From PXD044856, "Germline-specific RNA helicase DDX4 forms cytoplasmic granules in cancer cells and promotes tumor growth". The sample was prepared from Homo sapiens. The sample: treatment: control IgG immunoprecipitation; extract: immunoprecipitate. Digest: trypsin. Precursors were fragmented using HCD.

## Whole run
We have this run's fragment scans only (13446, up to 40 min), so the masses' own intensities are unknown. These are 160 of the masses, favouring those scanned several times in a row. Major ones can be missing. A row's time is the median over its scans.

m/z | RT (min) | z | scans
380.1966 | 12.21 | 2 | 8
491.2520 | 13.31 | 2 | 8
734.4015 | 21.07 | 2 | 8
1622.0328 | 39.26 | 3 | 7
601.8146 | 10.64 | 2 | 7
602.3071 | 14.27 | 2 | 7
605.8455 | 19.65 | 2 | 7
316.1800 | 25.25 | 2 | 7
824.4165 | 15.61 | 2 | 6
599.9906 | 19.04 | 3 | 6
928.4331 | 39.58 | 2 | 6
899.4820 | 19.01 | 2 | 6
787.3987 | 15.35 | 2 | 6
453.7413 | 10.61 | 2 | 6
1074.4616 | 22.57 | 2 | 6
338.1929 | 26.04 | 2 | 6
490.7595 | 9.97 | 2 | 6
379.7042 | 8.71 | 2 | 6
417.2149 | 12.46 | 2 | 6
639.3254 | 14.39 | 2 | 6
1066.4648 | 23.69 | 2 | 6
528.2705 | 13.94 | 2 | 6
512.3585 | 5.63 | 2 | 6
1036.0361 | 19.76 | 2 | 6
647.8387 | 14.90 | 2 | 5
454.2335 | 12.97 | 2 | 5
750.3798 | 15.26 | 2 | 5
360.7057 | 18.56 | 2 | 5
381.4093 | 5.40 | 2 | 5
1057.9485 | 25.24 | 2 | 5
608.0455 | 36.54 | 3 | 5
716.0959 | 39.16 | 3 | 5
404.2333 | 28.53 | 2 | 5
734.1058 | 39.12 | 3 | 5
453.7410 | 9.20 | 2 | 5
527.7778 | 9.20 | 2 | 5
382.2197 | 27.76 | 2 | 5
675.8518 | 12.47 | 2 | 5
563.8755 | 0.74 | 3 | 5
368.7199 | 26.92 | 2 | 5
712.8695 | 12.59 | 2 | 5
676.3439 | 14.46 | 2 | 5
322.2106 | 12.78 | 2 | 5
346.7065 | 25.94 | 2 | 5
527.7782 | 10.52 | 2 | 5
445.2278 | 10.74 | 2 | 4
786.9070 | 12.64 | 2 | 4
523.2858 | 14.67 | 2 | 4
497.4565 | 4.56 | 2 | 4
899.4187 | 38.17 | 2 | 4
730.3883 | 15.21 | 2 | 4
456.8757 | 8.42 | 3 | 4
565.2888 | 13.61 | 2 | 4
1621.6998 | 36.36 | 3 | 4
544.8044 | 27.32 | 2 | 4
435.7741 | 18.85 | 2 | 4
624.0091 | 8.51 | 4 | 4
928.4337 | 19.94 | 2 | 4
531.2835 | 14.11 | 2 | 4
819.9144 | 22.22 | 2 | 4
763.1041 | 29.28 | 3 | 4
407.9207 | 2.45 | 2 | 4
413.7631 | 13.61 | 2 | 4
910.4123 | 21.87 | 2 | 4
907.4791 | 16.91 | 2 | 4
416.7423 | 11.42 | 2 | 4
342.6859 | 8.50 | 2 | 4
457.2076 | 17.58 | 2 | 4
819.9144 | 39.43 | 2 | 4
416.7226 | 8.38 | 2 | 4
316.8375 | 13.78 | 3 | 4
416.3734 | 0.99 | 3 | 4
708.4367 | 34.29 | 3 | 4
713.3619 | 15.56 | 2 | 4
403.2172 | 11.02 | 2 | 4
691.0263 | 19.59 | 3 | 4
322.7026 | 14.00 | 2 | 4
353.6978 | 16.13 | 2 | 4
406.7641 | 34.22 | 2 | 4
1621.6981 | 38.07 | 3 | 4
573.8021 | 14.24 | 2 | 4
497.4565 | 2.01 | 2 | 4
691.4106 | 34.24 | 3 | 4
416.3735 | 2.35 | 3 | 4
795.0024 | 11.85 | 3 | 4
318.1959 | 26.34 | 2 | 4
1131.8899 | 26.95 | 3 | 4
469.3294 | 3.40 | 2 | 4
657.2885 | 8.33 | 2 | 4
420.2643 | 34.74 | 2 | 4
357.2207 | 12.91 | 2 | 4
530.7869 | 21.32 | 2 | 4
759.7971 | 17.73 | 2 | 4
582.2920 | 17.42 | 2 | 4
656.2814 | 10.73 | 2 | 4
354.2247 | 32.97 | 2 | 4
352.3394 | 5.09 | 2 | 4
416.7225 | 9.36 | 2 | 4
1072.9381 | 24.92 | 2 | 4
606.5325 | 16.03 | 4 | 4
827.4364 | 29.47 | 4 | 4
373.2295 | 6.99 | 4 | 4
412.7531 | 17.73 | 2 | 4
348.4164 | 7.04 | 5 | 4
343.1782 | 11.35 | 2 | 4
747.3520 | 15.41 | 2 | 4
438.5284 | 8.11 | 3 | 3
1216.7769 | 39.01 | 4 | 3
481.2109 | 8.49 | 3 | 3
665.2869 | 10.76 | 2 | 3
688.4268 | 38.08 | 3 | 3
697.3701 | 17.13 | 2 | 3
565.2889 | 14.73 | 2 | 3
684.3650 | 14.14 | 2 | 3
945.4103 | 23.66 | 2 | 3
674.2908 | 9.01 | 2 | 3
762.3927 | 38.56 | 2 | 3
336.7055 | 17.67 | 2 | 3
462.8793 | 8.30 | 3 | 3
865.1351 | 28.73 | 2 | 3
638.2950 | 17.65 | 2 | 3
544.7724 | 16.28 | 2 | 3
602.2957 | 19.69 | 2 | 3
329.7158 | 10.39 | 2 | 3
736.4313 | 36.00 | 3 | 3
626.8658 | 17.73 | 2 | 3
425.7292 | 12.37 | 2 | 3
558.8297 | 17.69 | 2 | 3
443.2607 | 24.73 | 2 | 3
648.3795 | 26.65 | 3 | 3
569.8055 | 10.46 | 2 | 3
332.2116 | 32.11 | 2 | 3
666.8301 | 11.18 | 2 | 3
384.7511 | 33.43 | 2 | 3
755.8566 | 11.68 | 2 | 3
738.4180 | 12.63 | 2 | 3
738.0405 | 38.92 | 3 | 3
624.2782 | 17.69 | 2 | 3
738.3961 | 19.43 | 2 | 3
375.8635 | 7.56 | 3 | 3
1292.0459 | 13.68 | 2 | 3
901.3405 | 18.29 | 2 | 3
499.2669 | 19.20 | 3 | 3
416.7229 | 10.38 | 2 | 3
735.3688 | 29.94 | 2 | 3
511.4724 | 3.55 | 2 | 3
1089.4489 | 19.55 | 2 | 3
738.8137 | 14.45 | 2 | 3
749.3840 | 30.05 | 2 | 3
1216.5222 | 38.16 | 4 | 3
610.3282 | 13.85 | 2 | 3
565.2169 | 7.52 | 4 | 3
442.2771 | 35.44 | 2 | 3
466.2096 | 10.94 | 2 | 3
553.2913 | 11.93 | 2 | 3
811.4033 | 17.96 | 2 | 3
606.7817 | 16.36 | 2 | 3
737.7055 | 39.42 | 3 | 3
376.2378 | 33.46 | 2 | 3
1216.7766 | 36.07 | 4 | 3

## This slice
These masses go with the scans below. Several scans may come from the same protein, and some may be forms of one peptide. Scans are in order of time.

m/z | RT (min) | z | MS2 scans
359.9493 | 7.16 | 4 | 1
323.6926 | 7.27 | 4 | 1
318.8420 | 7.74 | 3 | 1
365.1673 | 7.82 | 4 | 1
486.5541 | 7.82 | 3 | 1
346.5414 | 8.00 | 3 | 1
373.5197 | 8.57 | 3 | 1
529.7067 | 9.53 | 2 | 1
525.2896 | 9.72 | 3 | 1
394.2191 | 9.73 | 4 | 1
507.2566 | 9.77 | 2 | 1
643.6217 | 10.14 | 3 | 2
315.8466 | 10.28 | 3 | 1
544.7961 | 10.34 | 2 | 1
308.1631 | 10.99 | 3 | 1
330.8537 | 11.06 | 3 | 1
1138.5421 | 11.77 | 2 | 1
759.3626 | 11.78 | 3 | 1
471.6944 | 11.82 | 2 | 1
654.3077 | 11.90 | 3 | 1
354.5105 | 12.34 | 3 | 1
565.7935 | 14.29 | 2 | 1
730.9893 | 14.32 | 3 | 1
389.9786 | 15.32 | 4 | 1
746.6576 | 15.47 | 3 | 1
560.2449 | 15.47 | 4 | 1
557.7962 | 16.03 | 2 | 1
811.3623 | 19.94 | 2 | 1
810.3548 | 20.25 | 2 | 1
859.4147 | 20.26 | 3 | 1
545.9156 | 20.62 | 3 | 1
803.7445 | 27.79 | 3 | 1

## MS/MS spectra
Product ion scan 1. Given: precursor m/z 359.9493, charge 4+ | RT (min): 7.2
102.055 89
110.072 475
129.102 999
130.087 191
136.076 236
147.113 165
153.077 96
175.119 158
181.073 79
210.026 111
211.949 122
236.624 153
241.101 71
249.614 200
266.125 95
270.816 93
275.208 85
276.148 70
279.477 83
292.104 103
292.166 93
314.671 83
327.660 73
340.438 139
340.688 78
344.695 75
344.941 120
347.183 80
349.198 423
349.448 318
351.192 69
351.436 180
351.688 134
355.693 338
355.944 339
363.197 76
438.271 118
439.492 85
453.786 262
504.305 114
ID: [Carbamyl]-HQPHKVTQYKK [0.25]
Source protein: Large ribosomal subunit protein eL42 (RPL36A, P83881) (or a close relative), if the peptide is right
Peak assignments:
102.055 89 n/a
110.072 475 immonium H
129.102 999 y1-H2O
130.087 191 y1-NH3
136.076 236 immonium Y
147.113 165 y1
153.077 96 a1
175.119 158 n/a
181.073 79 b1
210.026 111 n/a
211.949 122 n/a
236.624 153 n/a
241.101 71 n/a
249.614 200 n/a
266.125 95 n/a
270.816 93 n/a
275.208 85 y2
276.148 70 n/a
279.477 83 n/a
292.104 103 b2-NH3
292.166 93 n/a
314.671 83 n/a
327.660 73 b5-NH3^2+
340.438 139 n/a
340.688 78 n/a
344.695 75 n/a
344.941 120 n/a
347.183 80 n/a
349.198 423 n/a
349.448 318 n/a
351.192 69 n/a
351.436 180 n/a
351.688 134 n/a
355.693 338 p-NH3^4+
355.944 339 p-NH3^4+ isotope
363.197 76 n/a
438.271 118 y3
439.492 85 n/a
453.786 262 n/a
504.305 114 n/a

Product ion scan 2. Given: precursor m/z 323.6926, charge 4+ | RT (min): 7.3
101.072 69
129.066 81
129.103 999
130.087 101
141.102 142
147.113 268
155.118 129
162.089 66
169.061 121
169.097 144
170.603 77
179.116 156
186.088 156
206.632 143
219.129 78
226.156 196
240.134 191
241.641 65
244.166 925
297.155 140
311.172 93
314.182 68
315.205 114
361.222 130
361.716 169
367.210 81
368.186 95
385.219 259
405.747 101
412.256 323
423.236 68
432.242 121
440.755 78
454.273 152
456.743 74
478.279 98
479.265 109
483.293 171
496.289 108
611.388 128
ID: GQKAPAQKAPAPK [0.99]
Source protein: Large ribosomal subunit protein eL14 (RPL14, P50914)
Peak assignments:
101.072 69 immonium Q
129.066 81 n/a
129.103 999 y1-H2O
130.087 101 y1-NH3
141.102 142 int(AP-CO)
147.113 268 y1
155.118 129 n/a
162.089 66 n/a
169.061 121 b2-NH3
169.097 144 int(AP)
170.603 77 n/a
179.116 156 n/a
186.088 156 b2
206.632 143 y4^2+
219.129 78 n/a
226.156 196 y2-H2O
240.134 191 int(APA)
241.641 65 b5^2+
244.166 925 y2
297.155 140 b3-NH3
311.172 93 n/a
314.182 68 b3
315.205 114 y3
361.222 130 n/a
361.716 169 y7-NH3^2+
367.210 81 b4-H2O
368.186 95 n/a
385.219 259 b4
405.747 101 y8^2+
412.256 323 y4
423.236 68 n/a
432.242 121 b9-NH3^2+
440.755 78 b9^2+
454.273 152 y9^2+
456.743 74 n/a
478.279 98 n/a
479.265 109 n/a
483.293 171 y5
496.289 108 int(PAQKA)
611.388 128 y6

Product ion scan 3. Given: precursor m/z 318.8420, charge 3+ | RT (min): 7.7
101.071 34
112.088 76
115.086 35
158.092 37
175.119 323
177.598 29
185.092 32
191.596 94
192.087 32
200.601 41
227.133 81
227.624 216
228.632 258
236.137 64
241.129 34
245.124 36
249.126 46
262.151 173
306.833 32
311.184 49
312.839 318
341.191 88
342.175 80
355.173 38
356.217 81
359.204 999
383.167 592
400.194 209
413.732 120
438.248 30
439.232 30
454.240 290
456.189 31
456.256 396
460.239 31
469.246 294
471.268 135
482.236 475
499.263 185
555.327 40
ID: ASRSPPSPR [0.98]
Source protein: Uncharacterized protein C16orf95 (C16orf95, Q9H693)
Peak assignments:
101.071 34 n/a
112.088 76 immonium R-NH3
115.086 35 n/a
158.092 37 b3^2+
175.119 323 y1
177.598 29 n/a
185.092 32 int(SP)
191.596 94 n/a
192.087 32 n/a
200.601 41 n/a
227.133 81 n/a
227.624 216 n/a
228.632 258 y4^2+
236.137 64 n/a
241.129 34 b5-H2O^2+
245.124 36 n/a
249.126 46 n/a
262.151 173 n/a
306.833 32 n/a
311.184 49 n/a
312.839 318 p-H2O^3+
341.191 88 y3-H2O
342.175 80 b7^2+
355.173 38 n/a
356.217 81 n/a
359.204 999 y3
383.167 592 n/a
400.194 209 n/a
413.732 120 n/a
438.248 30 y4-H2O
439.232 30 y4-NH3
454.240 290 n/a
456.189 31 n/a
456.256 396 y4
460.239 31 n/a
469.246 294 n/a
471.268 135 a5
482.236 475 b5-NH3
499.263 185 b5
555.327 40 n/a

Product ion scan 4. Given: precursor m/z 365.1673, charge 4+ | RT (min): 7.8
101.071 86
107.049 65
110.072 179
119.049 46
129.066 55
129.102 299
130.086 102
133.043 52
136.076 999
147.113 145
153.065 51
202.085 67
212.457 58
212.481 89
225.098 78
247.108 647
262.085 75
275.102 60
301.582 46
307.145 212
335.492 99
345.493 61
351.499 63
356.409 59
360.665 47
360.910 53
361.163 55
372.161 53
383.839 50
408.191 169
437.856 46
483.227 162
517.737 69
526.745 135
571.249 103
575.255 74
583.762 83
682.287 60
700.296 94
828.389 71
ID: QYNSHKEYTC[Carbamidomethyl]K [0.99]
Peak assignments:
101.071 86 a1
107.049 65 n/a
110.072 179 immonium H
119.049 46 n/a
129.066 55 n/a
129.102 299 y1-H2O
130.086 102 y1-NH3
133.043 52 immonium C(cam)
136.076 999 immonium Y
147.113 145 y1
153.065 51 n/a
202.085 67 n/a
212.457 58 n/a
212.481 89 n/a
225.098 78 int(SH)
247.108 647 n/a
262.085 75 int(TC[Carbamidomethyl])
275.102 60 b2-NH3
301.582 46 n/a
307.145 212 y2
335.492 99 n/a
345.493 61 n/a
351.499 63 y8^3+
356.409 59 n/a
360.665 47 p-H2O^4+
360.910 53 p-NH3^4+
361.163 55 p-NH3^4+ isotope
372.161 53 n/a
383.839 50 n/a
408.191 169 y3
437.856 46 b10^3+
483.227 162 y7^2+
517.737 69 y8-H2O^2+
526.745 135 y8^2+
571.249 103 y4
575.255 74 y9-NH3^2+
583.762 83 y9^2+
682.287 60 y5-H2O
700.296 94 y5
828.389 71 y6

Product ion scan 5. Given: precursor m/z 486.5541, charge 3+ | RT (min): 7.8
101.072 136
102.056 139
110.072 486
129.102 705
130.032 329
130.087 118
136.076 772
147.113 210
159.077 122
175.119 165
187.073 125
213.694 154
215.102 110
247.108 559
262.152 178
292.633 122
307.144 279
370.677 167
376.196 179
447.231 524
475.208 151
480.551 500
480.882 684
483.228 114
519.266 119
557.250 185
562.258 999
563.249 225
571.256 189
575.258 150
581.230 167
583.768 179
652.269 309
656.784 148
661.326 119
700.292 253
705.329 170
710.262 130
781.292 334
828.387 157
The same neutral mass as scan 4, in a different charge state and at about the same time. Shared peaks include scan 4's y1, y2, y4, y5, y6, y7^2+ and y9^2+.
ID: QYNSHKEYTC[Carbamidomethyl]K [0.99]
Peak assignments:
101.072 136 a1
102.056 139 immonium E
110.072 486 immonium H
129.102 705 y1-H2O
130.032 329 n/a
130.087 118 y1-NH3
136.076 772 immonium Y
147.113 210 y1
159.077 122 n/a
175.119 165 n/a
187.073 125 n/a
213.694 154 n/a
215.102 110 n/a
247.108 559 n/a
262.152 178 n/a
292.633 122 n/a
307.144 279 y2
370.677 167 b6-H2O^2+
376.196 179 n/a
447.231 524 n/a
475.208 151 n/a
480.551 500 p-H2O^3+
480.882 684 p-NH3^3+
483.228 114 y7^2+
519.266 119 n/a
557.250 185 n/a
562.258 999 n/a
563.249 225 n/a
571.256 189 y4
575.258 150 y9-NH3^2+
581.230 167 n/a
583.768 179 y9^2+
652.269 309 n/a
656.784 148 y10-NH3^2+
661.326 119 n/a
700.292 253 y5
705.329 170 n/a
710.262 130 n/a
781.292 334 n/a
828.387 157 y6

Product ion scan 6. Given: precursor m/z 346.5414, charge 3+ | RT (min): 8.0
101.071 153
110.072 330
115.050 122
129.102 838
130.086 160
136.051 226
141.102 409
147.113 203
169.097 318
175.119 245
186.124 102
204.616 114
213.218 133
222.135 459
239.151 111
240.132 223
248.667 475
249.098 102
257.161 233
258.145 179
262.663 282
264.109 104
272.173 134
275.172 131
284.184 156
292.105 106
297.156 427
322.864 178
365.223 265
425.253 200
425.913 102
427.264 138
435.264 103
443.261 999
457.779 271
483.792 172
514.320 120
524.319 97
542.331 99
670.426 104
ID: APAQKVPAQK [0.99]
Source protein: Large ribosomal subunit protein eL14 (RPL14, P50914)
Peak assignments:
101.071 153 immonium Q
110.072 330 n/a
115.050 122 n/a
129.102 838 y1-H2O
130.086 160 y1-NH3
136.051 226 n/a
141.102 409 a2
147.113 203 y1
169.097 318 b2
175.119 245 n/a
186.124 102 n/a
204.616 114 n/a
213.218 133 n/a
222.135 459 y4^2+
239.151 111 n/a
240.132 223 b3
248.667 475 n/a
249.098 102 n/a
257.161 233 y2-H2O
258.145 179 y2-NH3
262.663 282 n/a
264.109 104 n/a
272.173 134 n/a
275.172 131 y2
284.184 156 n/a
292.105 106 n/a
297.156 427 int(PAQ)
322.864 178 y9^3+
365.223 265 n/a
425.253 200 y4-H2O
425.913 102 n/a
427.264 138 int(AQKV)
435.264 103 y8^2+
443.261 999 y4
457.779 271 n/a
483.792 172 y9^2+
514.320 120 n/a
524.319 97 int(PAQKV)
542.331 99 y5
670.426 104 y6

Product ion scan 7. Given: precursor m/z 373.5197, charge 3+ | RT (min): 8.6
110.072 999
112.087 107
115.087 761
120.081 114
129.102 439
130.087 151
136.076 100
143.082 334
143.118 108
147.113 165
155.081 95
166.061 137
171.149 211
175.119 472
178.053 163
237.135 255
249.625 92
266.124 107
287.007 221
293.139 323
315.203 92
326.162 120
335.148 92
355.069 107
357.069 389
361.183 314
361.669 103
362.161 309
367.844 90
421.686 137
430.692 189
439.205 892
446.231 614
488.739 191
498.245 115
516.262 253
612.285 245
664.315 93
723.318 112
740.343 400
ID: [Carbamyl]-VVHQNHGER [0.85]
Source protein: Unconventional myosin-Ic (MYO1C, O00159)
Peak assignments:
110.072 999 immonium H
112.087 107 immonium R-NH3
115.087 761 a1
120.081 114 n/a
129.102 439 n/a
130.087 151 n/a
136.076 100 n/a
143.082 334 b1
143.118 108 n/a
147.113 165 n/a
155.081 95 n/a
166.061 137 n/a
171.149 211 n/a
175.119 472 y1
178.053 163 n/a
237.135 255 int(VH)
249.625 92 y4^2+
266.124 107 int(HQ)
287.007 221 n/a
293.139 323 y7^3+
315.203 92 n/a
326.162 120 y8^3+
335.148 92 n/a
355.069 107 n/a
357.069 389 n/a
361.183 314 y3
361.669 103 y6-H2O^2+
362.161 309 y6-NH3^2+
367.844 90 p-NH3^3+
421.686 137 n/a
430.692 189 y7-NH3^2+
439.205 892 y7^2+
446.231 614 n/a
488.739 191 y8^2+
498.245 115 y4
516.262 253 n/a
612.285 245 y5
664.315 93 n/a
723.318 112 y6-NH3
740.343 400 y6

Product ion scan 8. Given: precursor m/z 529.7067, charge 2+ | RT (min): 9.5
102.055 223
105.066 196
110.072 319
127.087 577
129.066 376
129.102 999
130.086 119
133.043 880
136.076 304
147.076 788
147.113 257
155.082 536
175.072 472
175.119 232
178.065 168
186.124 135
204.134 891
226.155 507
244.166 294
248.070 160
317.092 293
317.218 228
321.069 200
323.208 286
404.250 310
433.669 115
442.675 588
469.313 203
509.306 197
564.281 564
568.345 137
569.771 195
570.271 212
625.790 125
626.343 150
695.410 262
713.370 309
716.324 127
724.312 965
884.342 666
ID: SSC[Carbamidomethyl]C[Carbamidomethyl]C[Carbamidomethyl]SLGK [0.99]
Source protein: Fibrillin-2 (FBN2, P35556)
Peak assignments:
102.055 223 n/a
105.066 196 n/a
110.072 319 n/a
127.087 577 n/a
129.066 376 n/a
129.102 999 y1-H2O
130.086 119 y1-NH3
133.043 880 immonium C(cam)
136.076 304 n/a
147.076 788 a2
147.113 257 y1
155.082 536 n/a
175.072 472 b2
175.119 232 n/a
178.065 168 n/a
186.124 135 y2-H2O
204.134 891 y2
226.155 507 n/a
244.166 294 n/a
248.070 160 int(SC[Carbamidomethyl])
317.092 293 b3-H2O
317.218 228 y3
321.069 200 int(C[Carbamidomethyl]C[Carbamidomethyl])
323.208 286 n/a
404.250 310 y4
433.669 115 y7-H2O^2+
442.675 588 y7^2+
469.313 203 n/a
509.306 197 n/a
564.281 564 y5
568.345 137 n/a
569.771 195 n/a
570.271 212 n/a
625.790 125 n/a
626.343 150 n/a
695.410 262 n/a
713.370 309 n/a
716.324 127 n/a
724.312 965 y6
884.342 666 y7

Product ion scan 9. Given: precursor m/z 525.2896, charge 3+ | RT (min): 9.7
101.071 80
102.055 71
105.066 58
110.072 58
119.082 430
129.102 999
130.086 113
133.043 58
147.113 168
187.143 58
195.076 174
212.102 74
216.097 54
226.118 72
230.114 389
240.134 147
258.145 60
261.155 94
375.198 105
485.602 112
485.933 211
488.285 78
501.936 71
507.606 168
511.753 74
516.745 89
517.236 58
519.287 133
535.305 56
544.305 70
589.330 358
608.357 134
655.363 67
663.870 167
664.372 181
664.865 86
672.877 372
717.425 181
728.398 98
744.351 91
ID: TQEKEQIKTLNNK [0.99]
Source protein: Keratin, type II cytoskeletal 8 (KRT8, P05787) (or a close relative)
Peak assignments:
101.071 80 immonium Q
102.055 71 immonium E
105.066 58 n/a
110.072 58 n/a
119.082 430 n/a
129.102 999 y1-H2O
130.086 113 y1-NH3
133.043 58 n/a
147.113 168 y1
187.143 58 n/a
195.076 174 n/a
212.102 74 b2-H2O
216.097 54 n/a
226.118 72 n/a
230.114 389 b2
240.134 147 int(EK-H2O)
258.145 60 int(EK)
261.155 94 y2
375.198 105 y3
485.602 112 n/a
485.933 211 n/a
488.285 78 y4
501.936 71 n/a
507.606 168 n/a
511.753 74 n/a
516.745 89 n/a
517.236 58 n/a
519.287 133 p-H2O^3+
535.305 56 y9-H2O^2+
544.305 70 y9^2+
589.330 358 y5
608.357 134 y10^2+
655.363 67 n/a
663.870 167 y11-H2O^2+
664.372 181 y11-H2O^2+ isotope
664.865 86 n/a
672.877 372 y11^2+
717.425 181 y6
728.398 98 y12-NH3^2+
744.351 91 b6

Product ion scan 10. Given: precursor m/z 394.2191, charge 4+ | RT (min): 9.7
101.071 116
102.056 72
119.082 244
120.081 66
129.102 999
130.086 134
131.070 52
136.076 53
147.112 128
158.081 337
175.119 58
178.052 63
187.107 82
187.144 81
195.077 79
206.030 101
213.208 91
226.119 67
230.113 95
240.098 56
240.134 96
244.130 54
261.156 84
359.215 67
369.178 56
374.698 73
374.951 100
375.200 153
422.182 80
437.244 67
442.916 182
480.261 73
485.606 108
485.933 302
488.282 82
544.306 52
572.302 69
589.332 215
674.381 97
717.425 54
The same neutral mass as scan 9, in a different charge state and at about the same time. Recurring here: that scan's b2, y1, y2, y3, y4, y5, y6 and y9^2+.
ID: TQEKEQIKTLNNK [0.99]
Source protein: Keratin, type II cytoskeletal 8 (KRT8, P05787) (or a close relative)
Peak assignments:
101.071 116 immonium Q
102.056 72 immonium E
119.082 244 n/a
120.081 66 n/a
129.102 999 y1-H2O
130.086 134 y1-NH3
131.070 52 n/a
136.076 53 n/a
147.112 128 y1
158.081 337 n/a
175.119 58 n/a
178.052 63 n/a
187.107 82 n/a
187.144 81 n/a
195.077 79 n/a
206.030 101 n/a
213.208 91 n/a
226.119 67 n/a
230.113 95 b2
240.098 56 n/a
240.134 96 n/a
244.130 54 b4^2+
261.156 84 y2
359.215 67 y6^2+
369.178 56 n/a
374.698 73 n/a
374.951 100 n/a
375.200 153 y3
422.182 80 n/a
437.244 67 n/a
442.916 182 n/a
480.261 73 n/a
485.606 108 n/a
485.933 302 n/a
488.282 82 y4
544.306 52 y9^2+
572.302 69 y5-NH3
589.332 215 y5
674.381 97 n/a
717.425 54 y6

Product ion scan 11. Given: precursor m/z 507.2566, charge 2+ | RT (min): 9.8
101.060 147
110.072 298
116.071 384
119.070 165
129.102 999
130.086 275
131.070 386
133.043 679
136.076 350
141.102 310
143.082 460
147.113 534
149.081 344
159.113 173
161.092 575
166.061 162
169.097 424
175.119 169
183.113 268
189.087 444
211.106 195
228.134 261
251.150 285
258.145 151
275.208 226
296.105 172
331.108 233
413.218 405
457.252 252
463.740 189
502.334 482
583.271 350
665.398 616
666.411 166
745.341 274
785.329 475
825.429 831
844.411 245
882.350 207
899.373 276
ID: STC[Carbamidomethyl]YGGIKK [0.99]
Source protein: Fibrillin-2 (FBN2, P35556)
Peak assignments:
101.060 147 n/a
110.072 298 n/a
116.071 384 n/a
119.070 165 n/a
129.102 999 y1-H2O
130.086 275 y1-NH3
131.070 386 n/a
133.043 679 immonium C(cam)
136.076 350 immonium Y
141.102 310 n/a
143.082 460 n/a
147.113 534 y1
149.081 344 n/a
159.113 173 n/a
161.092 575 a2
166.061 162 n/a
169.097 424 n/a
175.119 169 n/a
183.113 268 n/a
189.087 444 b2
211.106 195 n/a
228.134 261 int(GGI)
251.150 285 n/a
258.145 151 n/a
275.208 226 y2
296.105 172 n/a
331.108 233 b3-H2O
413.218 405 y7^2+
457.252 252 n/a
463.740 189 y8^2+
502.334 482 y5
583.271 350 n/a
665.398 616 y6
666.411 166 n/a
745.341 274 n/a
785.329 475 n/a
825.429 831 y7
844.411 245 n/a
882.350 207 n/a
899.373 276 n/a

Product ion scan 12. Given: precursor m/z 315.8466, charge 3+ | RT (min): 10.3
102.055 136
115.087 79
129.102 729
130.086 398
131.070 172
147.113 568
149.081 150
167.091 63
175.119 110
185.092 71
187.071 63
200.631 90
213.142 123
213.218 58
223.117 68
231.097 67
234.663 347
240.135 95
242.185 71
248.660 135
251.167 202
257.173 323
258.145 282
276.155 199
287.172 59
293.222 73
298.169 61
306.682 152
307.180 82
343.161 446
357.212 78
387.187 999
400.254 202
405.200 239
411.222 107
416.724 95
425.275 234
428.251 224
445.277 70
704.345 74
ID: LKDAIEEK [0.99]
Source protein: Unconventional myosin-Ib (MYO1B, O43795)
Peak assignments:
102.055 136 immonium E
115.087 79 n/a
129.102 729 y1-H2O
130.086 398 y1-NH3
131.070 172 n/a
147.113 568 y1
149.081 150 n/a
167.091 63 n/a
175.119 110 n/a
185.092 71 n/a
187.071 63 int(DA)
200.631 90 n/a
213.142 123 n/a
213.218 58 n/a
223.117 68 n/a
231.097 67 n/a
234.663 347 n/a
240.135 95 n/a
242.185 71 b2
248.660 135 n/a
251.167 202 n/a
257.173 323 n/a
258.145 282 y2-H2O
276.155 199 y2
287.172 59 n/a
293.222 73 n/a
298.169 61 n/a
306.682 152 n/a
307.180 82 n/a
343.161 446 n/a
357.212 78 b3
387.187 999 y3-H2O
400.254 202 a4
405.200 239 y3
411.222 107 b4-NH3
416.724 95 y7^2+
425.275 234 n/a
428.251 224 b4
445.277 70 n/a
704.345 74 y6

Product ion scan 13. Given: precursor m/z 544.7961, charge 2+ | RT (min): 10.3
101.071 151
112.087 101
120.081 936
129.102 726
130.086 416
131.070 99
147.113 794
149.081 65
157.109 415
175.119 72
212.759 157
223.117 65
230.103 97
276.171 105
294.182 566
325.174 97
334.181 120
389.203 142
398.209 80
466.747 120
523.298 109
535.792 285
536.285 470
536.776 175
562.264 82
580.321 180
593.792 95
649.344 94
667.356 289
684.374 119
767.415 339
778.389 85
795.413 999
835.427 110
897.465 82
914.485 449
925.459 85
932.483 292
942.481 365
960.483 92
ID: RPPTAGSQFK [0.99]
Source protein: Unconventional myosin-Ib (MYO1B, O43795)
Peak assignments:
101.071 151 immonium Q
112.087 101 immonium R-NH3
120.081 936 immonium F
129.102 726 y1-H2O
130.086 416 y1-NH3
131.070 99 n/a
147.113 794 y1
149.081 65 n/a
157.109 415 n/a
175.119 72 n/a
212.759 157 n/a
223.117 65 n/a
230.103 97 n/a
276.171 105 y2-H2O
294.182 566 y2
325.174 97 b7-H2O^2+
334.181 120 b7^2+
389.203 142 b8-H2O^2+
398.209 80 b8^2+
466.747 120 y9^2+
523.298 109 b5
535.792 285 p-H2O^2+
536.285 470 p-NH3^2+
536.776 175 n/a
562.264 82 n/a
580.321 180 b6
593.792 95 n/a
649.344 94 b7-H2O
667.356 289 b7
684.374 119 n/a
767.415 339 a8
778.389 85 b8-NH3
795.413 999 b8
835.427 110 y8
897.465 82 n/a
914.485 449 y9-H2O
925.459 85 b9-NH3
932.483 292 y9
942.481 365 b9
960.483 92 n/a

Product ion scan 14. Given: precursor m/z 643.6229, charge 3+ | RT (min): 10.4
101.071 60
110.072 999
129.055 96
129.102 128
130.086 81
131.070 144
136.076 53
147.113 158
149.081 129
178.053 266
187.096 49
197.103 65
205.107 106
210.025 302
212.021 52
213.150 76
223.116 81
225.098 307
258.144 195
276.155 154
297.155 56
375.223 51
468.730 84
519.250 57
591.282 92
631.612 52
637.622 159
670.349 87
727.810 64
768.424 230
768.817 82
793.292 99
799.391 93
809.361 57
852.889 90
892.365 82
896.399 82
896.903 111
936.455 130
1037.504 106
ID: HSSYSCQVTHEGHTVEK [0.99]
Peak assignments:
101.071 60 immonium Q
110.072 999 immonium H
129.055 96 n/a
129.102 128 y1-H2O
130.086 81 y1-NH3
131.070 144 n/a
136.076 53 immonium Y
147.113 158 y1
149.081 129 n/a
178.053 266 n/a
187.096 49 n/a
197.103 65 a2
205.107 106 n/a
210.025 302 n/a
212.021 52 n/a
213.150 76 n/a
223.116 81 n/a
225.098 307 b2
258.144 195 y2-H2O
276.155 154 y2
297.155 56 n/a
375.223 51 y3
468.730 84 y8^2+
519.250 57 y9^2+
591.282 92 n/a
631.612 52 n/a
637.622 159 p-H2O^3+
670.349 87 y6
727.810 64 n/a
768.424 230 n/a
768.817 82 b14-H2O^2+
793.292 99 b7
799.391 93 y7
809.361 57 y14^2+
852.889 90 y15^2+
892.365 82 b8
896.399 82 y16^2+
896.903 111 y16^2+ isotope
936.455 130 y8
1037.504 106 y9

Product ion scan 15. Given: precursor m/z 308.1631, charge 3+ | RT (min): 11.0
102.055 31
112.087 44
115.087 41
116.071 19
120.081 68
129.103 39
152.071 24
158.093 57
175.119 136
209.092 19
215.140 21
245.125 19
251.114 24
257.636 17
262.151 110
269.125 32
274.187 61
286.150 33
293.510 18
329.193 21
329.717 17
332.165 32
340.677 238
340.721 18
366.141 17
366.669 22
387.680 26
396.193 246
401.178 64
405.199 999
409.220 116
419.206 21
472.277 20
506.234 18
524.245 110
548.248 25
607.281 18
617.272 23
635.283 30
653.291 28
ID: LERDFSR [0.99]
Source protein: Unconventional myosin-Ib (MYO1B, O43795)
Peak assignments:
102.055 31 immonium E
112.087 44 immonium R-NH3
115.087 41 n/a
116.071 19 n/a
120.081 68 immonium F
129.103 39 n/a
152.071 24 n/a
158.093 57 y1-NH3
175.119 136 y1
209.092 19 n/a
215.140 21 a2
245.125 19 y2-NH3
251.114 24 n/a
257.636 17 b4^2+
262.151 110 y2
269.125 32 n/a
274.187 61 n/a
286.150 33 int(ER)
293.510 18 n/a
329.193 21 n/a
329.717 17 n/a
332.165 32 y5-NH3^2+
340.677 238 y5^2+
340.721 18 n/a
366.141 17 n/a
366.669 22 n/a
387.680 26 n/a
396.193 246 y6-H2O^2+
401.178 64 int(ERD)
405.199 999 y6^2+
409.220 116 y3
419.206 21 int(RDF)
472.277 20 n/a
506.234 18 y4-H2O
524.245 110 y4
548.248 25 int(ERDF)
607.281 18 n/a
617.272 23 n/a
635.283 30 n/a
653.291 28 n/a

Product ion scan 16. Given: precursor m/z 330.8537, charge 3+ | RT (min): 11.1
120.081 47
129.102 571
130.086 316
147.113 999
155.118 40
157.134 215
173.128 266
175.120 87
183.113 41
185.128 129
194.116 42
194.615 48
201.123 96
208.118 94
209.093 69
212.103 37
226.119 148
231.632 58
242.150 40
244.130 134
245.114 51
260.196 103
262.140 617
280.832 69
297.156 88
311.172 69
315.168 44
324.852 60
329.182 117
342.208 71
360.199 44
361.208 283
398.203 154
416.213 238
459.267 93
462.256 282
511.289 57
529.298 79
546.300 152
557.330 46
ID: DKATLTVDK [0.99]
Peak assignments:
120.081 47 n/a
129.102 571 y1-H2O
130.086 316 y1-NH3
147.113 999 y1
155.118 40 n/a
157.134 215 n/a
173.128 266 int(TV-CO)
175.120 87 n/a
183.113 41 int(TV-H2O)
185.128 129 n/a
194.116 42 n/a
194.615 48 n/a
201.123 96 int(TV)
208.118 94 n/a
209.093 69 n/a
212.103 37 n/a
226.119 148 b2-H2O
231.632 58 y4^2+
242.150 40 n/a
244.130 134 b2
245.114 51 y2-NH3
260.196 103 n/a
262.140 617 y2
280.832 69 n/a
297.156 88 b3-H2O
311.172 69 n/a
315.168 44 b3
324.852 60 p-H2O^3+
329.182 117 n/a
342.208 71 n/a
360.199 44 n/a
361.208 283 y3
398.203 154 b4-H2O
416.213 238 b4
459.267 93 n/a
462.256 282 y4
511.289 57 b5-H2O
529.298 79 b5
546.300 152 n/a
557.330 46 y5-H2O

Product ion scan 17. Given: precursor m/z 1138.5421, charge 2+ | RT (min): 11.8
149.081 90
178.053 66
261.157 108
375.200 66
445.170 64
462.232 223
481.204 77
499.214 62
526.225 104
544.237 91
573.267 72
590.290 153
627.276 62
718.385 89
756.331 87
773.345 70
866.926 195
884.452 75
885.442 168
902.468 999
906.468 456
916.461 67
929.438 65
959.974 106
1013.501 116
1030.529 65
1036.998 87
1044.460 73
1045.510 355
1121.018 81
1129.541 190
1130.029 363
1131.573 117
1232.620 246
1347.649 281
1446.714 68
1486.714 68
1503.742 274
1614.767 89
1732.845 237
ID: ADGNSVTQGVDTTQPSKQSNNK [0.99]
Peak assignments:
149.081 90 n/a
178.053 66 n/a
261.157 108 y2
375.200 66 y3
445.170 64 b5
462.232 223 y4
481.204 77 n/a
499.214 62 n/a
526.225 104 b6-H2O
544.237 91 b6
573.267 72 y5-NH3
590.290 153 y5
627.276 62 b7-H2O
718.385 89 y6
756.331 87 n/a
773.345 70 b8
866.926 195 y16^2+
884.452 75 y8-H2O
885.442 168 y8-NH3
902.468 999 y8
906.468 456 n/a
916.461 67 y17^2+
929.438 65 b10
959.974 106 y18^2+
1013.501 116 y9-NH3
1030.529 65 y9
1036.998 87 y20-NH3^2+
1044.460 73 b11
1045.510 355 y20^2+
1121.018 81 n/a
1129.541 190 p-H2O^2+
1130.029 363 p-NH3^2+
1131.573 117 y10
1232.620 246 y11
1347.649 281 y12
1446.714 68 y13
1486.714 68 y14-NH3
1503.742 274 y14
1614.767 89 y15-NH3
1732.845 237 y16

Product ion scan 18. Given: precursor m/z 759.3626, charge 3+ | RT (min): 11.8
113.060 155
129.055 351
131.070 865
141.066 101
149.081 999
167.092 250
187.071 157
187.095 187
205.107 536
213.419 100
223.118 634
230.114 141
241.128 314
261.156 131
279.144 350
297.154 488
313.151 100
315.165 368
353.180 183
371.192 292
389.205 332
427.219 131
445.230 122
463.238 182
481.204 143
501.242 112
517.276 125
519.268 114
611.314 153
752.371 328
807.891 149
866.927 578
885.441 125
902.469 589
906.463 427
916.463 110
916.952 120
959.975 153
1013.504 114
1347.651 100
The same neutral mass as scan 17, in a different charge state and at about the same time. Shared peaks include scan 17's y2, y8, y12, y16^2+, y17^2+ and y18^2+.
ID: ADGNSVTQGVDTTQPSKQSNNK [0.90]
Peak assignments:
113.060 155 n/a
129.055 351 n/a
131.070 865 n/a
141.066 101 n/a
149.081 999 n/a
167.092 250 n/a
187.071 157 b2
187.095 187 n/a
205.107 536 n/a
213.419 100 n/a
223.118 634 n/a
230.114 141 n/a
241.128 314 n/a
261.156 131 y2
279.144 350 n/a
297.154 488 n/a
313.151 100 int(QPS)
315.165 368 n/a
353.180 183 n/a
371.192 292 n/a
389.205 332 n/a
427.219 131 n/a
445.230 122 n/a
463.238 182 n/a
481.204 143 n/a
501.242 112 n/a
517.276 125 n/a
519.268 114 n/a
611.314 153 n/a
752.371 328 y14^2+
807.891 149 y15-NH3^2+
866.927 578 y16^2+
885.441 125 y8-NH3
902.469 589 y8
906.463 427 n/a
916.463 110 y17^2+
916.952 120 n/a
959.975 153 y18^2+
1013.504 114 y9-NH3
1347.651 100 y12

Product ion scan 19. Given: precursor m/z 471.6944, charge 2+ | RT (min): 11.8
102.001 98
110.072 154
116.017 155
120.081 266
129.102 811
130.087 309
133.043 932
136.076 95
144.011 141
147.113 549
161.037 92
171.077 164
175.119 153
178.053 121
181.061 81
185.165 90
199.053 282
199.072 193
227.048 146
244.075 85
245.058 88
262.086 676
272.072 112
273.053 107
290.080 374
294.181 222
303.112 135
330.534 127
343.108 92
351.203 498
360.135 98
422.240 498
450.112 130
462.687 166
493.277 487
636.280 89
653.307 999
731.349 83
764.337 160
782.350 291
ID: C[Carbamidomethyl]EC[Carbamidomethyl]AAGFK [0.99]
Source protein: Fibrillin-2 (FBN2, P35556)
Peak assignments:
102.001 98 n/a
110.072 154 n/a
116.017 155 n/a
120.081 266 immonium F
129.102 811 y1-H2O
130.087 309 y1-NH3
133.043 932 a1
136.076 95 n/a
144.011 141 n/a
147.113 549 y1
161.037 92 n/a
171.077 164 n/a
175.119 153 n/a
178.053 121 n/a
181.061 81 n/a
185.165 90 n/a
199.053 282 n/a
199.072 193 n/a
227.048 146 n/a
244.075 85 n/a
245.058 88 n/a
262.086 676 a2
272.072 112 b2-H2O
273.053 107 n/a
290.080 374 b2
294.181 222 y2
303.112 135 int(C[Carbamidomethyl]AA)
330.534 127 n/a
343.108 92 n/a
351.203 498 y3
360.135 98 int(C[Carbamidomethyl]AAG)
422.240 498 y4
450.112 130 b3
462.687 166 p-H2O^2+
493.277 487 y5
636.280 89 y6-NH3
653.307 999 y6
731.349 83 n/a
764.337 160 y7-H2O
782.350 291 y7

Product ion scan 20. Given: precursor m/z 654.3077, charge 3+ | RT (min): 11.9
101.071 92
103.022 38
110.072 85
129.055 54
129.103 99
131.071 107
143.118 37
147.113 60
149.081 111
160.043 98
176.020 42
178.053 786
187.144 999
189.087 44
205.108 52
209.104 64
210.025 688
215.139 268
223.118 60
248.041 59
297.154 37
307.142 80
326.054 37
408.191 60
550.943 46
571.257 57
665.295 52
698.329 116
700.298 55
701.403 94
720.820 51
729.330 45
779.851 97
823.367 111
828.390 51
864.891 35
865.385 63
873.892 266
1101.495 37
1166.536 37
Against scan 5, this peptide measures about 503.26 Da heavier. Shared peaks include that scan's y1, y2, y4, y5 and y6.
ID: TLTSTQYNSHKEYTC[Carbamidomethyl]K [0.99]
Peak assignments:
101.071 92 immonium Q
103.022 38 n/a
110.072 85 immonium H
129.055 54 n/a
129.103 99 y1-H2O
131.071 107 n/a
143.118 37 n/a
147.113 60 y1
149.081 111 n/a
160.043 98 n/a
176.020 42 n/a
178.053 786 n/a
187.144 999 a2
189.087 44 int(TS)
205.108 52 n/a
209.104 64 n/a
210.025 688 n/a
215.139 268 b2
223.118 60 n/a
248.041 59 n/a
297.154 37 n/a
307.142 80 y2
326.054 37 n/a
408.191 60 y3
550.943 46 n/a
571.257 57 y4
665.295 52 y10^2+
698.329 116 n/a
700.298 55 y5
701.403 94 n/a
720.820 51 y11-NH3^2+
729.330 45 y11^2+
779.851 97 y12^2+
823.367 111 y13^2+
828.390 51 y6
864.891 35 y14-H2O^2+
865.385 63 y14-NH3^2+
873.892 266 y14^2+
1101.495 37 n/a
1166.536 37 y9

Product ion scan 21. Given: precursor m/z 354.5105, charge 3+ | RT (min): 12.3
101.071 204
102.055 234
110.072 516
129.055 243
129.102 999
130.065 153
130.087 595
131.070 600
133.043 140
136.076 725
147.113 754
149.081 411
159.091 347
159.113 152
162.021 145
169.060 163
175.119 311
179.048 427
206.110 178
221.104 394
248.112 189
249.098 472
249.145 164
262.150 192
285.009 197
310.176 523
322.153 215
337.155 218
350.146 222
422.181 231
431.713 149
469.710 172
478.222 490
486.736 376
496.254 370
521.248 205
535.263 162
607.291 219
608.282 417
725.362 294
ID: AQHTQWYK [0.99]
Source protein: Rab11 family-interacting protein 5 (RAB11FIP5, Q9BXF6)
Peak assignments:
101.071 204 immonium Q
102.055 234 n/a
110.072 516 immonium H
129.055 243 n/a
129.102 999 y1-H2O
130.065 153 n/a
130.087 595 y1-NH3
131.070 600 n/a
133.043 140 n/a
136.076 725 immonium Y
147.113 754 y1
149.081 411 n/a
159.091 347 immonium W
159.113 152 n/a
162.021 145 n/a
169.060 163 n/a
175.119 311 n/a
179.048 427 n/a
206.110 178 n/a
221.104 394 n/a
248.112 189 n/a
249.098 472 n/a
249.145 164 n/a
262.150 192 n/a
285.009 197 n/a
310.176 523 y2
322.153 215 n/a
337.155 218 n/a
350.146 222 n/a
422.181 231 n/a
431.713 149 y6^2+
469.710 172 n/a
478.222 490 n/a
486.736 376 y7-H2O^2+
496.254 370 y3
521.248 205 n/a
535.263 162 n/a
607.291 219 y4-NH3
608.282 417 n/a
725.362 294 y5

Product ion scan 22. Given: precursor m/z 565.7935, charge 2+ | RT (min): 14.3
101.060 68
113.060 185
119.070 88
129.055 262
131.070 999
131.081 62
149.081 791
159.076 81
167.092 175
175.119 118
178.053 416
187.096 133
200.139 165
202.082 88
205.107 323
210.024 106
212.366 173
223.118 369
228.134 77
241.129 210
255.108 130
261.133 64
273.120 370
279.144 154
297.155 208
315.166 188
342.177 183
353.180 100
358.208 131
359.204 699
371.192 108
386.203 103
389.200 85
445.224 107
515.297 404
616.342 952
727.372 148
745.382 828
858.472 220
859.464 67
ID: ASNLESGIP[Oxidation]AR [0.75]
Peak assignments:
101.060 68 n/a
113.060 185 n/a
119.070 88 n/a
129.055 262 n/a
131.070 999 n/a
131.081 62 a2
149.081 791 n/a
159.076 81 b2
167.092 175 n/a
175.119 118 y1
178.053 416 n/a
187.096 133 n/a
200.139 165 n/a
202.082 88 n/a
205.107 323 n/a
210.024 106 n/a
212.366 173 n/a
223.118 369 n/a
228.134 77 n/a
241.129 210 n/a
255.108 130 b3-H2O
261.133 64 n/a
273.120 370 b3
279.144 154 n/a
297.155 208 int(SNL-H2O)
315.166 188 int(SNL)
342.177 183 y3-NH3
353.180 100 n/a
358.208 131 a4
359.204 699 y3
371.192 108 int(SGIP[Oxidation])
386.203 103 b4
389.200 85 n/a
445.224 107 n/a
515.297 404 n/a
616.342 952 y6
727.372 148 y7-H2O
745.382 828 y7
858.472 220 y8
859.464 67 n/a

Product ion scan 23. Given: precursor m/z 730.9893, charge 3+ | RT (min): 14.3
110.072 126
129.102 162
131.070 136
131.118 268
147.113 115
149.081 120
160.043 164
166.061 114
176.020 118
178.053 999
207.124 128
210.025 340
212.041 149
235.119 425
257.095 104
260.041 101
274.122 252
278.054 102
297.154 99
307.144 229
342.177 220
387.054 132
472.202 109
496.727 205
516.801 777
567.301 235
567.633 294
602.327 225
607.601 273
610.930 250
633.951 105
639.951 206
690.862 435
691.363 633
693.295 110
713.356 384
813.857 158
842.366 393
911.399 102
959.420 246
ID: IC[Carbamidomethyl]PHGPGYTTDGRDIDEC[Carbamidomethyl]K [0.90]
Source protein: Fibrillin-2 (FBN2, P35556)
Peak assignments:
110.072 126 immonium H
129.102 162 y1-H2O
131.070 136 n/a
131.118 268 n/a
147.113 115 y1
149.081 120 n/a
160.043 164 n/a
166.061 114 n/a
176.020 118 n/a
178.053 999 n/a
207.124 128 n/a
210.025 340 n/a
212.041 149 n/a
235.119 425 n/a
257.095 104 n/a
260.041 101 n/a
274.122 252 b2
278.054 102 n/a
297.154 99 n/a
307.144 229 y2
342.177 220 n/a
387.054 132 n/a
472.202 109 n/a
496.727 205 y8^2+
516.801 777 n/a
567.301 235 n/a
567.633 294 n/a
602.327 225 n/a
607.601 273 y16^3+
610.930 250 n/a
633.951 105 n/a
639.951 206 y17^3+
690.862 435 n/a
691.363 633 n/a
693.295 110 y18^3+
713.356 384 n/a
813.857 158 y14^2+
842.366 393 y15^2+
911.399 102 n/a
959.420 246 y17^2+

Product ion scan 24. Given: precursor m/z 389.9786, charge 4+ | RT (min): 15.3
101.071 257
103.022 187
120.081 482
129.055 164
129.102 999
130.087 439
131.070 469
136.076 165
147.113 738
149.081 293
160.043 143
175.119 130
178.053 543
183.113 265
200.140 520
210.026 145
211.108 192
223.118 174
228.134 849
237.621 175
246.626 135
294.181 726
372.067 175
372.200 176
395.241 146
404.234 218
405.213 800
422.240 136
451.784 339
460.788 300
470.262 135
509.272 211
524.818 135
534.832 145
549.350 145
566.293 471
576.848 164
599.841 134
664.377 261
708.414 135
ID: INLKRPPTAGSQFK [0.99]
Source protein: Unconventional myosin-Ib (MYO1B, O43795)
Peak assignments:
101.071 257 immonium Q
103.022 187 n/a
120.081 482 immonium F
129.055 164 n/a
129.102 999 y1-H2O
130.087 439 y1-NH3
131.070 469 n/a
136.076 165 n/a
147.113 738 y1
149.081 293 n/a
160.043 143 n/a
175.119 130 n/a
178.053 543 n/a
183.113 265 n/a
200.140 520 a2
210.026 145 n/a
211.108 192 b2-NH3
223.118 174 n/a
228.134 849 b2
237.621 175 n/a
246.626 135 y4-NH3^2+
294.181 726 y2
372.067 175 n/a
372.200 176 n/a
395.241 146 n/a
404.234 218 n/a
405.213 800 y3-NH3
422.240 136 y3
451.784 339 b8-H2O^2+
460.788 300 b8^2+
470.262 135 n/a
509.272 211 y4
524.818 135 b10^2+
534.832 145 n/a
549.350 145 n/a
566.293 471 y5
576.848 164 n/a
599.841 134 y11-H2O^2+
664.377 261 n/a
708.414 135 n/a

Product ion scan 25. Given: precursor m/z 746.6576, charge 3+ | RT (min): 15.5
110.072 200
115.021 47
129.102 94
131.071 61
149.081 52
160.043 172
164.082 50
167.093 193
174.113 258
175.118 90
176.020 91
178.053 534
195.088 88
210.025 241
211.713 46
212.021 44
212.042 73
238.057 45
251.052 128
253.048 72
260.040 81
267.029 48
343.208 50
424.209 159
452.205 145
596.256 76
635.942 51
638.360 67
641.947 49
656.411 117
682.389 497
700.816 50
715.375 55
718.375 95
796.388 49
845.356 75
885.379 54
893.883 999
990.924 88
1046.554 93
ID: AWGHPC[Carbamidomethyl]EMC[Carbamidomethyl]PAQPQPC[Carbamidomethyl]RR [0.90]
Source protein: Fibrillin-2 (FBN2, P35556)
Peak assignments:
110.072 200 immonium H
115.021 47 n/a
129.102 94 n/a
131.071 61 n/a
149.081 52 n/a
160.043 172 n/a
164.082 50 n/a
167.093 193 n/a
174.113 258 n/a
175.118 90 y1
176.020 91 n/a
178.053 534 n/a
195.088 88 n/a
210.025 241 n/a
211.713 46 n/a
212.021 44 n/a
212.042 73 n/a
238.057 45 n/a
251.052 128 n/a
253.048 72 n/a
260.040 81 n/a
267.029 48 n/a
343.208 50 n/a
424.209 159 a4
452.205 145 b4
596.256 76 n/a
635.942 51 n/a
638.360 67 n/a
641.947 49 y15^3+
656.411 117 n/a
682.389 497 n/a
700.816 50 y11^2+
715.375 55 n/a
718.375 95 n/a
796.388 49 y6-NH3
845.356 75 y13^2+
885.379 54 n/a
893.883 999 y14^2+
990.924 88 y16^2+
1046.554 93 n/a

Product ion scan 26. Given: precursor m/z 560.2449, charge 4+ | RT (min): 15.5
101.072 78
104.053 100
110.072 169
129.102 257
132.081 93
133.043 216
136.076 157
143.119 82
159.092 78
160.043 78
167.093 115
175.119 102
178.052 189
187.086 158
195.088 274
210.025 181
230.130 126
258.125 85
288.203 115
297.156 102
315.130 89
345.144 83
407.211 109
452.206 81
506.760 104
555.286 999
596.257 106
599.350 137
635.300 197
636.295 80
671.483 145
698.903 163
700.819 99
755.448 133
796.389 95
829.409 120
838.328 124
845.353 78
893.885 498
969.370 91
Same neutral mass as scan 25, in a different charge state and at about the same time. The peaks in common include that scan's b4, y1, y11^2+, y13^2+ and y14^2+.
ID: AWGHPC[Carbamidomethyl]EMC[Carbamidomethyl]PAQPQPC[Carbamidomethyl]RR [0.99]
Source protein: Fibrillin-2 (FBN2, P35556)
Peak assignments:
101.072 78 immonium Q
104.053 100 immonium M
110.072 169 immonium H
129.102 257 n/a
132.081 93 n/a
133.043 216 immonium C(cam)
136.076 157 n/a
143.119 82 n/a
159.092 78 immonium W
160.043 78 n/a
167.093 115 int(GH-CO)
175.119 102 y1
178.052 189 n/a
187.086 158 n/a
195.088 274 int(GH)
210.025 181 n/a
230.130 126 a2
258.125 85 b2
288.203 115 n/a
297.156 102 int(PAQ)
315.130 89 n/a
345.144 83 n/a
407.211 109 y6^2+
452.206 81 b4
506.760 104 y8^2+
555.286 999 y9^2+
596.257 106 y14^3+
599.350 137 n/a
635.300 197 y10^2+
636.295 80 n/a
671.483 145 n/a
698.903 163 n/a
700.819 99 y11^2+
755.448 133 n/a
796.389 95 y6-NH3
829.409 120 n/a
838.328 124 b7
845.353 78 y13^2+
893.885 498 y14^2+
969.370 91 b8

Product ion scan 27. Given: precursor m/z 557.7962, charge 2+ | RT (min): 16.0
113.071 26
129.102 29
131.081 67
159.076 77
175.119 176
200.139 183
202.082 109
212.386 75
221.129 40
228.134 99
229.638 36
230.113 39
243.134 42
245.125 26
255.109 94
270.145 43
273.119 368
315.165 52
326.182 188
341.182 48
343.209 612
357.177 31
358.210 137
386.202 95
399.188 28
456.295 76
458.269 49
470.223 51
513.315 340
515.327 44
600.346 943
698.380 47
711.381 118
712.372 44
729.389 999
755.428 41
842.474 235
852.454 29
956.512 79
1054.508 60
ID: ASNLESGIPAR [0.99]
Peak assignments:
113.071 26 n/a
129.102 29 n/a
131.081 67 a2
159.076 77 b2
175.119 176 y1
200.139 183 int(NL-CO)
202.082 109 int(SN)
212.386 75 n/a
221.129 40 n/a
228.134 99 int(NL)
229.638 36 n/a
230.113 39 n/a
243.134 42 int(LE)
245.125 26 a3
255.109 94 b3-H2O
270.145 43 n/a
273.119 368 b3
315.165 52 int(SNL)
326.182 188 y3-NH3
341.182 48 n/a
343.209 612 y3
357.177 31 int(NLE)
358.210 137 a4
386.202 95 b4
399.188 28 n/a
456.295 76 y4
458.269 49 n/a
470.223 51 n/a
513.315 340 y5
515.327 44 n/a
600.346 943 y6
698.380 47 n/a
711.381 118 y7-H2O
712.372 44 n/a
729.389 999 y7
755.428 41 n/a
842.474 235 y8
852.454 29 n/a
956.512 79 y9
1054.508 60 n/a

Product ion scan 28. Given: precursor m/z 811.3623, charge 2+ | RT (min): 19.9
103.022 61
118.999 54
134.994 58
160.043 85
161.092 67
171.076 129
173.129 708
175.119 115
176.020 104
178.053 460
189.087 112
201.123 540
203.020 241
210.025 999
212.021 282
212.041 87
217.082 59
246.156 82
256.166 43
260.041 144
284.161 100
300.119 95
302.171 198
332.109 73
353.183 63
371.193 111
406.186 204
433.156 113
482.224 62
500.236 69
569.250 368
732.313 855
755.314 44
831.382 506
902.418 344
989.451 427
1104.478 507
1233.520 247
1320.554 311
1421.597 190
ID: SLTSEDSAVYYC[Carbamidomethyl]AR [0.99]
Peak assignments:
103.022 61 n/a
118.999 54 n/a
134.994 58 n/a
160.043 85 n/a
161.092 67 int(TS-CO)
171.076 129 int(TS-H2O)
173.129 708 a2
175.119 115 y1
176.020 104 n/a
178.053 460 n/a
189.087 112 int(TS)
201.123 540 b2
203.020 241 n/a
210.025 999 n/a
212.021 282 n/a
212.041 87 n/a
217.082 59 int(SE)
246.156 82 y2
256.166 43 n/a
260.041 144 n/a
284.161 100 b3-H2O
300.119 95 n/a
302.171 198 b3
332.109 73 int(SED)
353.183 63 n/a
371.193 111 b4-H2O
406.186 204 y3
433.156 113 int(TSED)
482.224 62 n/a
500.236 69 b5-H2O
569.250 368 y4
732.313 855 y5
755.314 44 n/a
831.382 506 y6
902.418 344 y7
989.451 427 y8
1104.478 507 y9
1233.520 247 y10
1320.554 311 y11
1421.597 190 y12

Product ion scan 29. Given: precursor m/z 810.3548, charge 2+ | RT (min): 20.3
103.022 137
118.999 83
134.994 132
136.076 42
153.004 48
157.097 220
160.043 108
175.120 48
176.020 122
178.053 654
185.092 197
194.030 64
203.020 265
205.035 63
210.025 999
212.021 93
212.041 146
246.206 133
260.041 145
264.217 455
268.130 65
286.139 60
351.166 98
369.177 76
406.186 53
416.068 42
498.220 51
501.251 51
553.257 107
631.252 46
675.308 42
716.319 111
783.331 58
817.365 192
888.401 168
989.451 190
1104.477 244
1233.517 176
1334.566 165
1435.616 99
ID: TPSTEDSAVYYC[Carbamidomethyl]AR [0.40]; else TPTSEDSAVYYC[Carbamidomethyl]AR [0.35]
Peak assignments (top candidate):
103.022 137 n/a
118.999 83 n/a
134.994 132 n/a
136.076 42 immonium Y
153.004 48 n/a
157.097 220 n/a
160.043 108 n/a
175.120 48 y1
176.020 122 n/a
178.053 654 n/a
185.092 197 n/a
194.030 64 n/a
203.020 265 n/a
205.035 63 n/a
210.025 999 n/a
212.021 93 n/a
212.041 146 n/a
246.206 133 n/a
260.041 145 n/a
264.217 455 n/a
268.130 65 b3-H2O
286.139 60 b3
351.166 98 n/a
369.177 76 b4-H2O
406.186 53 y3
416.068 42 n/a
498.220 51 b5-H2O
501.251 51 n/a
553.257 107 n/a
631.252 46 b6
675.308 42 n/a
716.319 111 n/a
783.331 58 n/a
817.365 192 n/a
888.401 168 b9
989.451 190 y8
1104.477 244 y9
1233.517 176 y10
1334.566 165 y11
1435.616 99 n/a

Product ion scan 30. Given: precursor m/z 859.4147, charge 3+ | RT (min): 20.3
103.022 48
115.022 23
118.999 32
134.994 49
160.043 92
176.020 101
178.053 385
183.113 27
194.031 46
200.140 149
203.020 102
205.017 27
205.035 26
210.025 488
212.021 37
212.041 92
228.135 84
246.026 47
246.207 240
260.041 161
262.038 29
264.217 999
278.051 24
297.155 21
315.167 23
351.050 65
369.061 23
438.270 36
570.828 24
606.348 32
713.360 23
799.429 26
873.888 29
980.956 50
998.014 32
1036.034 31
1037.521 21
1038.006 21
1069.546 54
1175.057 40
ID: NLSSTLTLTSTQYNSHKEYTC[Carbamidomethyl]K [0.60]
Peak assignments:
103.022 48 n/a
115.022 23 n/a
118.999 32 n/a
134.994 49 n/a
160.043 92 n/a
176.020 101 n/a
178.053 385 n/a
183.113 27 n/a
194.031 46 n/a
200.140 149 a2
203.020 102 n/a
205.017 27 n/a
205.035 26 n/a
210.025 488 n/a
212.021 37 n/a
212.041 92 n/a
228.135 84 b2
246.026 47 n/a
246.207 240 n/a
260.041 161 n/a
262.038 29 n/a
264.217 999 n/a
278.051 24 n/a
297.155 21 b3-H2O
315.167 23 b3
351.050 65 n/a
369.061 23 n/a
438.270 36 n/a
570.828 24 n/a
606.348 32 n/a
713.360 23 n/a
799.429 26 n/a
873.888 29 y14^2+
980.956 50 y16^2+
998.014 32 n/a
1036.034 31 n/a
1037.521 21 n/a
1038.006 21 n/a
1069.546 54 n/a
1175.057 40 y20^2+

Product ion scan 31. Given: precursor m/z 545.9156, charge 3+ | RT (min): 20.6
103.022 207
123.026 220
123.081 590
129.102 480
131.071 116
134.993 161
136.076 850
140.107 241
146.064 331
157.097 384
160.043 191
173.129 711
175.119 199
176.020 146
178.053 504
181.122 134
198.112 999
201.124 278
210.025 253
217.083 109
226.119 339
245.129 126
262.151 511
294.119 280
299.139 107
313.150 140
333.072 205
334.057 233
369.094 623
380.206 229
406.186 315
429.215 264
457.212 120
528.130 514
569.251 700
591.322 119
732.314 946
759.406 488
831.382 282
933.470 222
ID: no confident match

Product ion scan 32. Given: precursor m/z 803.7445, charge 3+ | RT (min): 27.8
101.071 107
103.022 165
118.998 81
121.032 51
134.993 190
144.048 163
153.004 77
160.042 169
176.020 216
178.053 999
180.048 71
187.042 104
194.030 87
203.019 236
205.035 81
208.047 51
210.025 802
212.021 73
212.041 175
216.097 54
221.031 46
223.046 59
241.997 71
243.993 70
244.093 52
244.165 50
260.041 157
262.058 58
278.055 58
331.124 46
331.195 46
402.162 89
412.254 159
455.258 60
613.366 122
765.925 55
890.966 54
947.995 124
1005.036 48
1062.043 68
ID: ASQDINSYLSWFQQKPGKSPK [0.90]
Peak assignments:
101.071 107 immonium Q
103.022 165 n/a
118.998 81 n/a
121.032 51 n/a
134.993 190 n/a
144.048 163 n/a
153.004 77 n/a
160.042 169 n/a
176.020 216 n/a
178.053 999 n/a
180.048 71 n/a
187.042 104 n/a
194.030 87 n/a
203.019 236 n/a
205.035 81 n/a
208.047 51 n/a
210.025 802 n/a
212.021 73 n/a
212.041 175 n/a
216.097 54 n/a
221.031 46 n/a
223.046 59 n/a
241.997 71 n/a
243.993 70 n/a
244.093 52 n/a
244.165 50 y2
260.041 157 n/a
262.058 58 n/a
278.055 58 n/a
331.124 46 n/a
331.195 46 y3
402.162 89 b4
412.254 159 n/a
455.258 60 n/a
613.366 122 y6
765.925 55 y13^2+
890.966 54 y15^2+
947.995 124 y16^2+
1005.036 48 n/a
1062.043 68 y18^2+

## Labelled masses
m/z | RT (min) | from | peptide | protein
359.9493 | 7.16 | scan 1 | [Carbamyl]-HQPHKVTQYKK (only a guess) | RPL36A (or a close relative), if the peptide is right
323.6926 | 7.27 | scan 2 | GQKAPAQKAPAPK | RPL14
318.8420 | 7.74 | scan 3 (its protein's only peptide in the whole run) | ASRSPPSPR | C16orf95 (rests on one peptide)
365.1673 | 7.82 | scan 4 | QYNSHKEYTC[Carbamidomethyl]K | -
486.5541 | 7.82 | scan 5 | QYNSHKEYTC[Carbamidomethyl]K | -
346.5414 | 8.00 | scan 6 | APAQKVPAQK | RPL14
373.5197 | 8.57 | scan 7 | [Carbamyl]-VVHQNHGER | MYO1C
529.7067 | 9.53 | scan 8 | SSC[Carbamidomethyl]C[Carbamidomethyl]C[Carbamidomethyl]SLGK | FBN2
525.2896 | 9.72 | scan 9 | TQEKEQIKTLNNK | KRT8 (or a close relative)
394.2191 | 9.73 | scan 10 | TQEKEQIKTLNNK | KRT8 (or a close relative)
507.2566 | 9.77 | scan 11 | STC[Carbamidomethyl]YGGIKK | FBN2
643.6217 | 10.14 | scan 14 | HSSYSCQVTHEGHTVEK | -
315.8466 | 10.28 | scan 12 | LKDAIEEK | MYO1B
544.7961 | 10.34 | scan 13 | RPPTAGSQFK | MYO1B
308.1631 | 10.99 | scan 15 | LERDFSR | MYO1B
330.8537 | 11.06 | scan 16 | DKATLTVDK | -
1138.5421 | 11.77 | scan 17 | ADGNSVTQGVDTTQPSKQSNNK | -
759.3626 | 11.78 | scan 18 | ADGNSVTQGVDTTQPSKQSNNK | -
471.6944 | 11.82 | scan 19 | C[Carbamidomethyl]EC[Carbamidomethyl]AAGFK | FBN2
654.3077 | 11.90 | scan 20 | TLTSTQYNSHKEYTC[Carbamidomethyl]K | -
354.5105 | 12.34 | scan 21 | AQHTQWYK | RAB11FIP5
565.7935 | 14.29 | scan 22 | ASNLESGIP[Oxidation]AR (uncertain) | -
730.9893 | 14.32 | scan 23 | IC[Carbamidomethyl]PHGPGYTTDGRDIDEC[Carbamidomethyl]K | FBN2
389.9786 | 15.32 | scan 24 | INLKRPPTAGSQFK | MYO1B
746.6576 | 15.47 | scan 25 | AWGHPC[Carbamidomethyl]EMC[Carbamidomethyl]PAQPQPC[Carbamidomethyl]RR | FBN2
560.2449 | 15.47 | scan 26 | AWGHPC[Carbamidomethyl]EMC[Carbamidomethyl]PAQPQPC[Carbamidomethyl]RR | FBN2
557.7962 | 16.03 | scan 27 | ASNLESGIPAR | -
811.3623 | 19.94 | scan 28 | SLTSEDSAVYYC[Carbamidomethyl]AR | -
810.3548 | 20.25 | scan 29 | TPSTEDSAVYYC[Carbamidomethyl]AR (only a guess) | -
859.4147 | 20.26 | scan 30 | NLSSTLTLTSTQYNSHKEYTC[Carbamidomethyl]K (uncertain) | -
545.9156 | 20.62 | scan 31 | no label | -
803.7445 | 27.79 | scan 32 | ASQDINSYLSWFQQKPGKSPK | -

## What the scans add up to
- Scans 2 and 6: 2 peptides of Large ribosomal subunit protein eL14 (RPL14, P50914). These scans cover residues 173-182 and 197-209 of its 215 residues.
- Scans 8, 11, 19, 23, 25 and 26: 5 peptides of Fibrillin-2 (FBN2, P35556). These scans cover residues 246-263, 704-712, 1604-1612, 1876-1883 and 2436-2454 of its 2912 residues.
- Scans 12, 13, 15 and 24: 4 peptides of Unconventional myosin-Ib (MYO1B, O43795). These scans cover residues 225-231, 562-575 and 979-986 of its 1136 residues.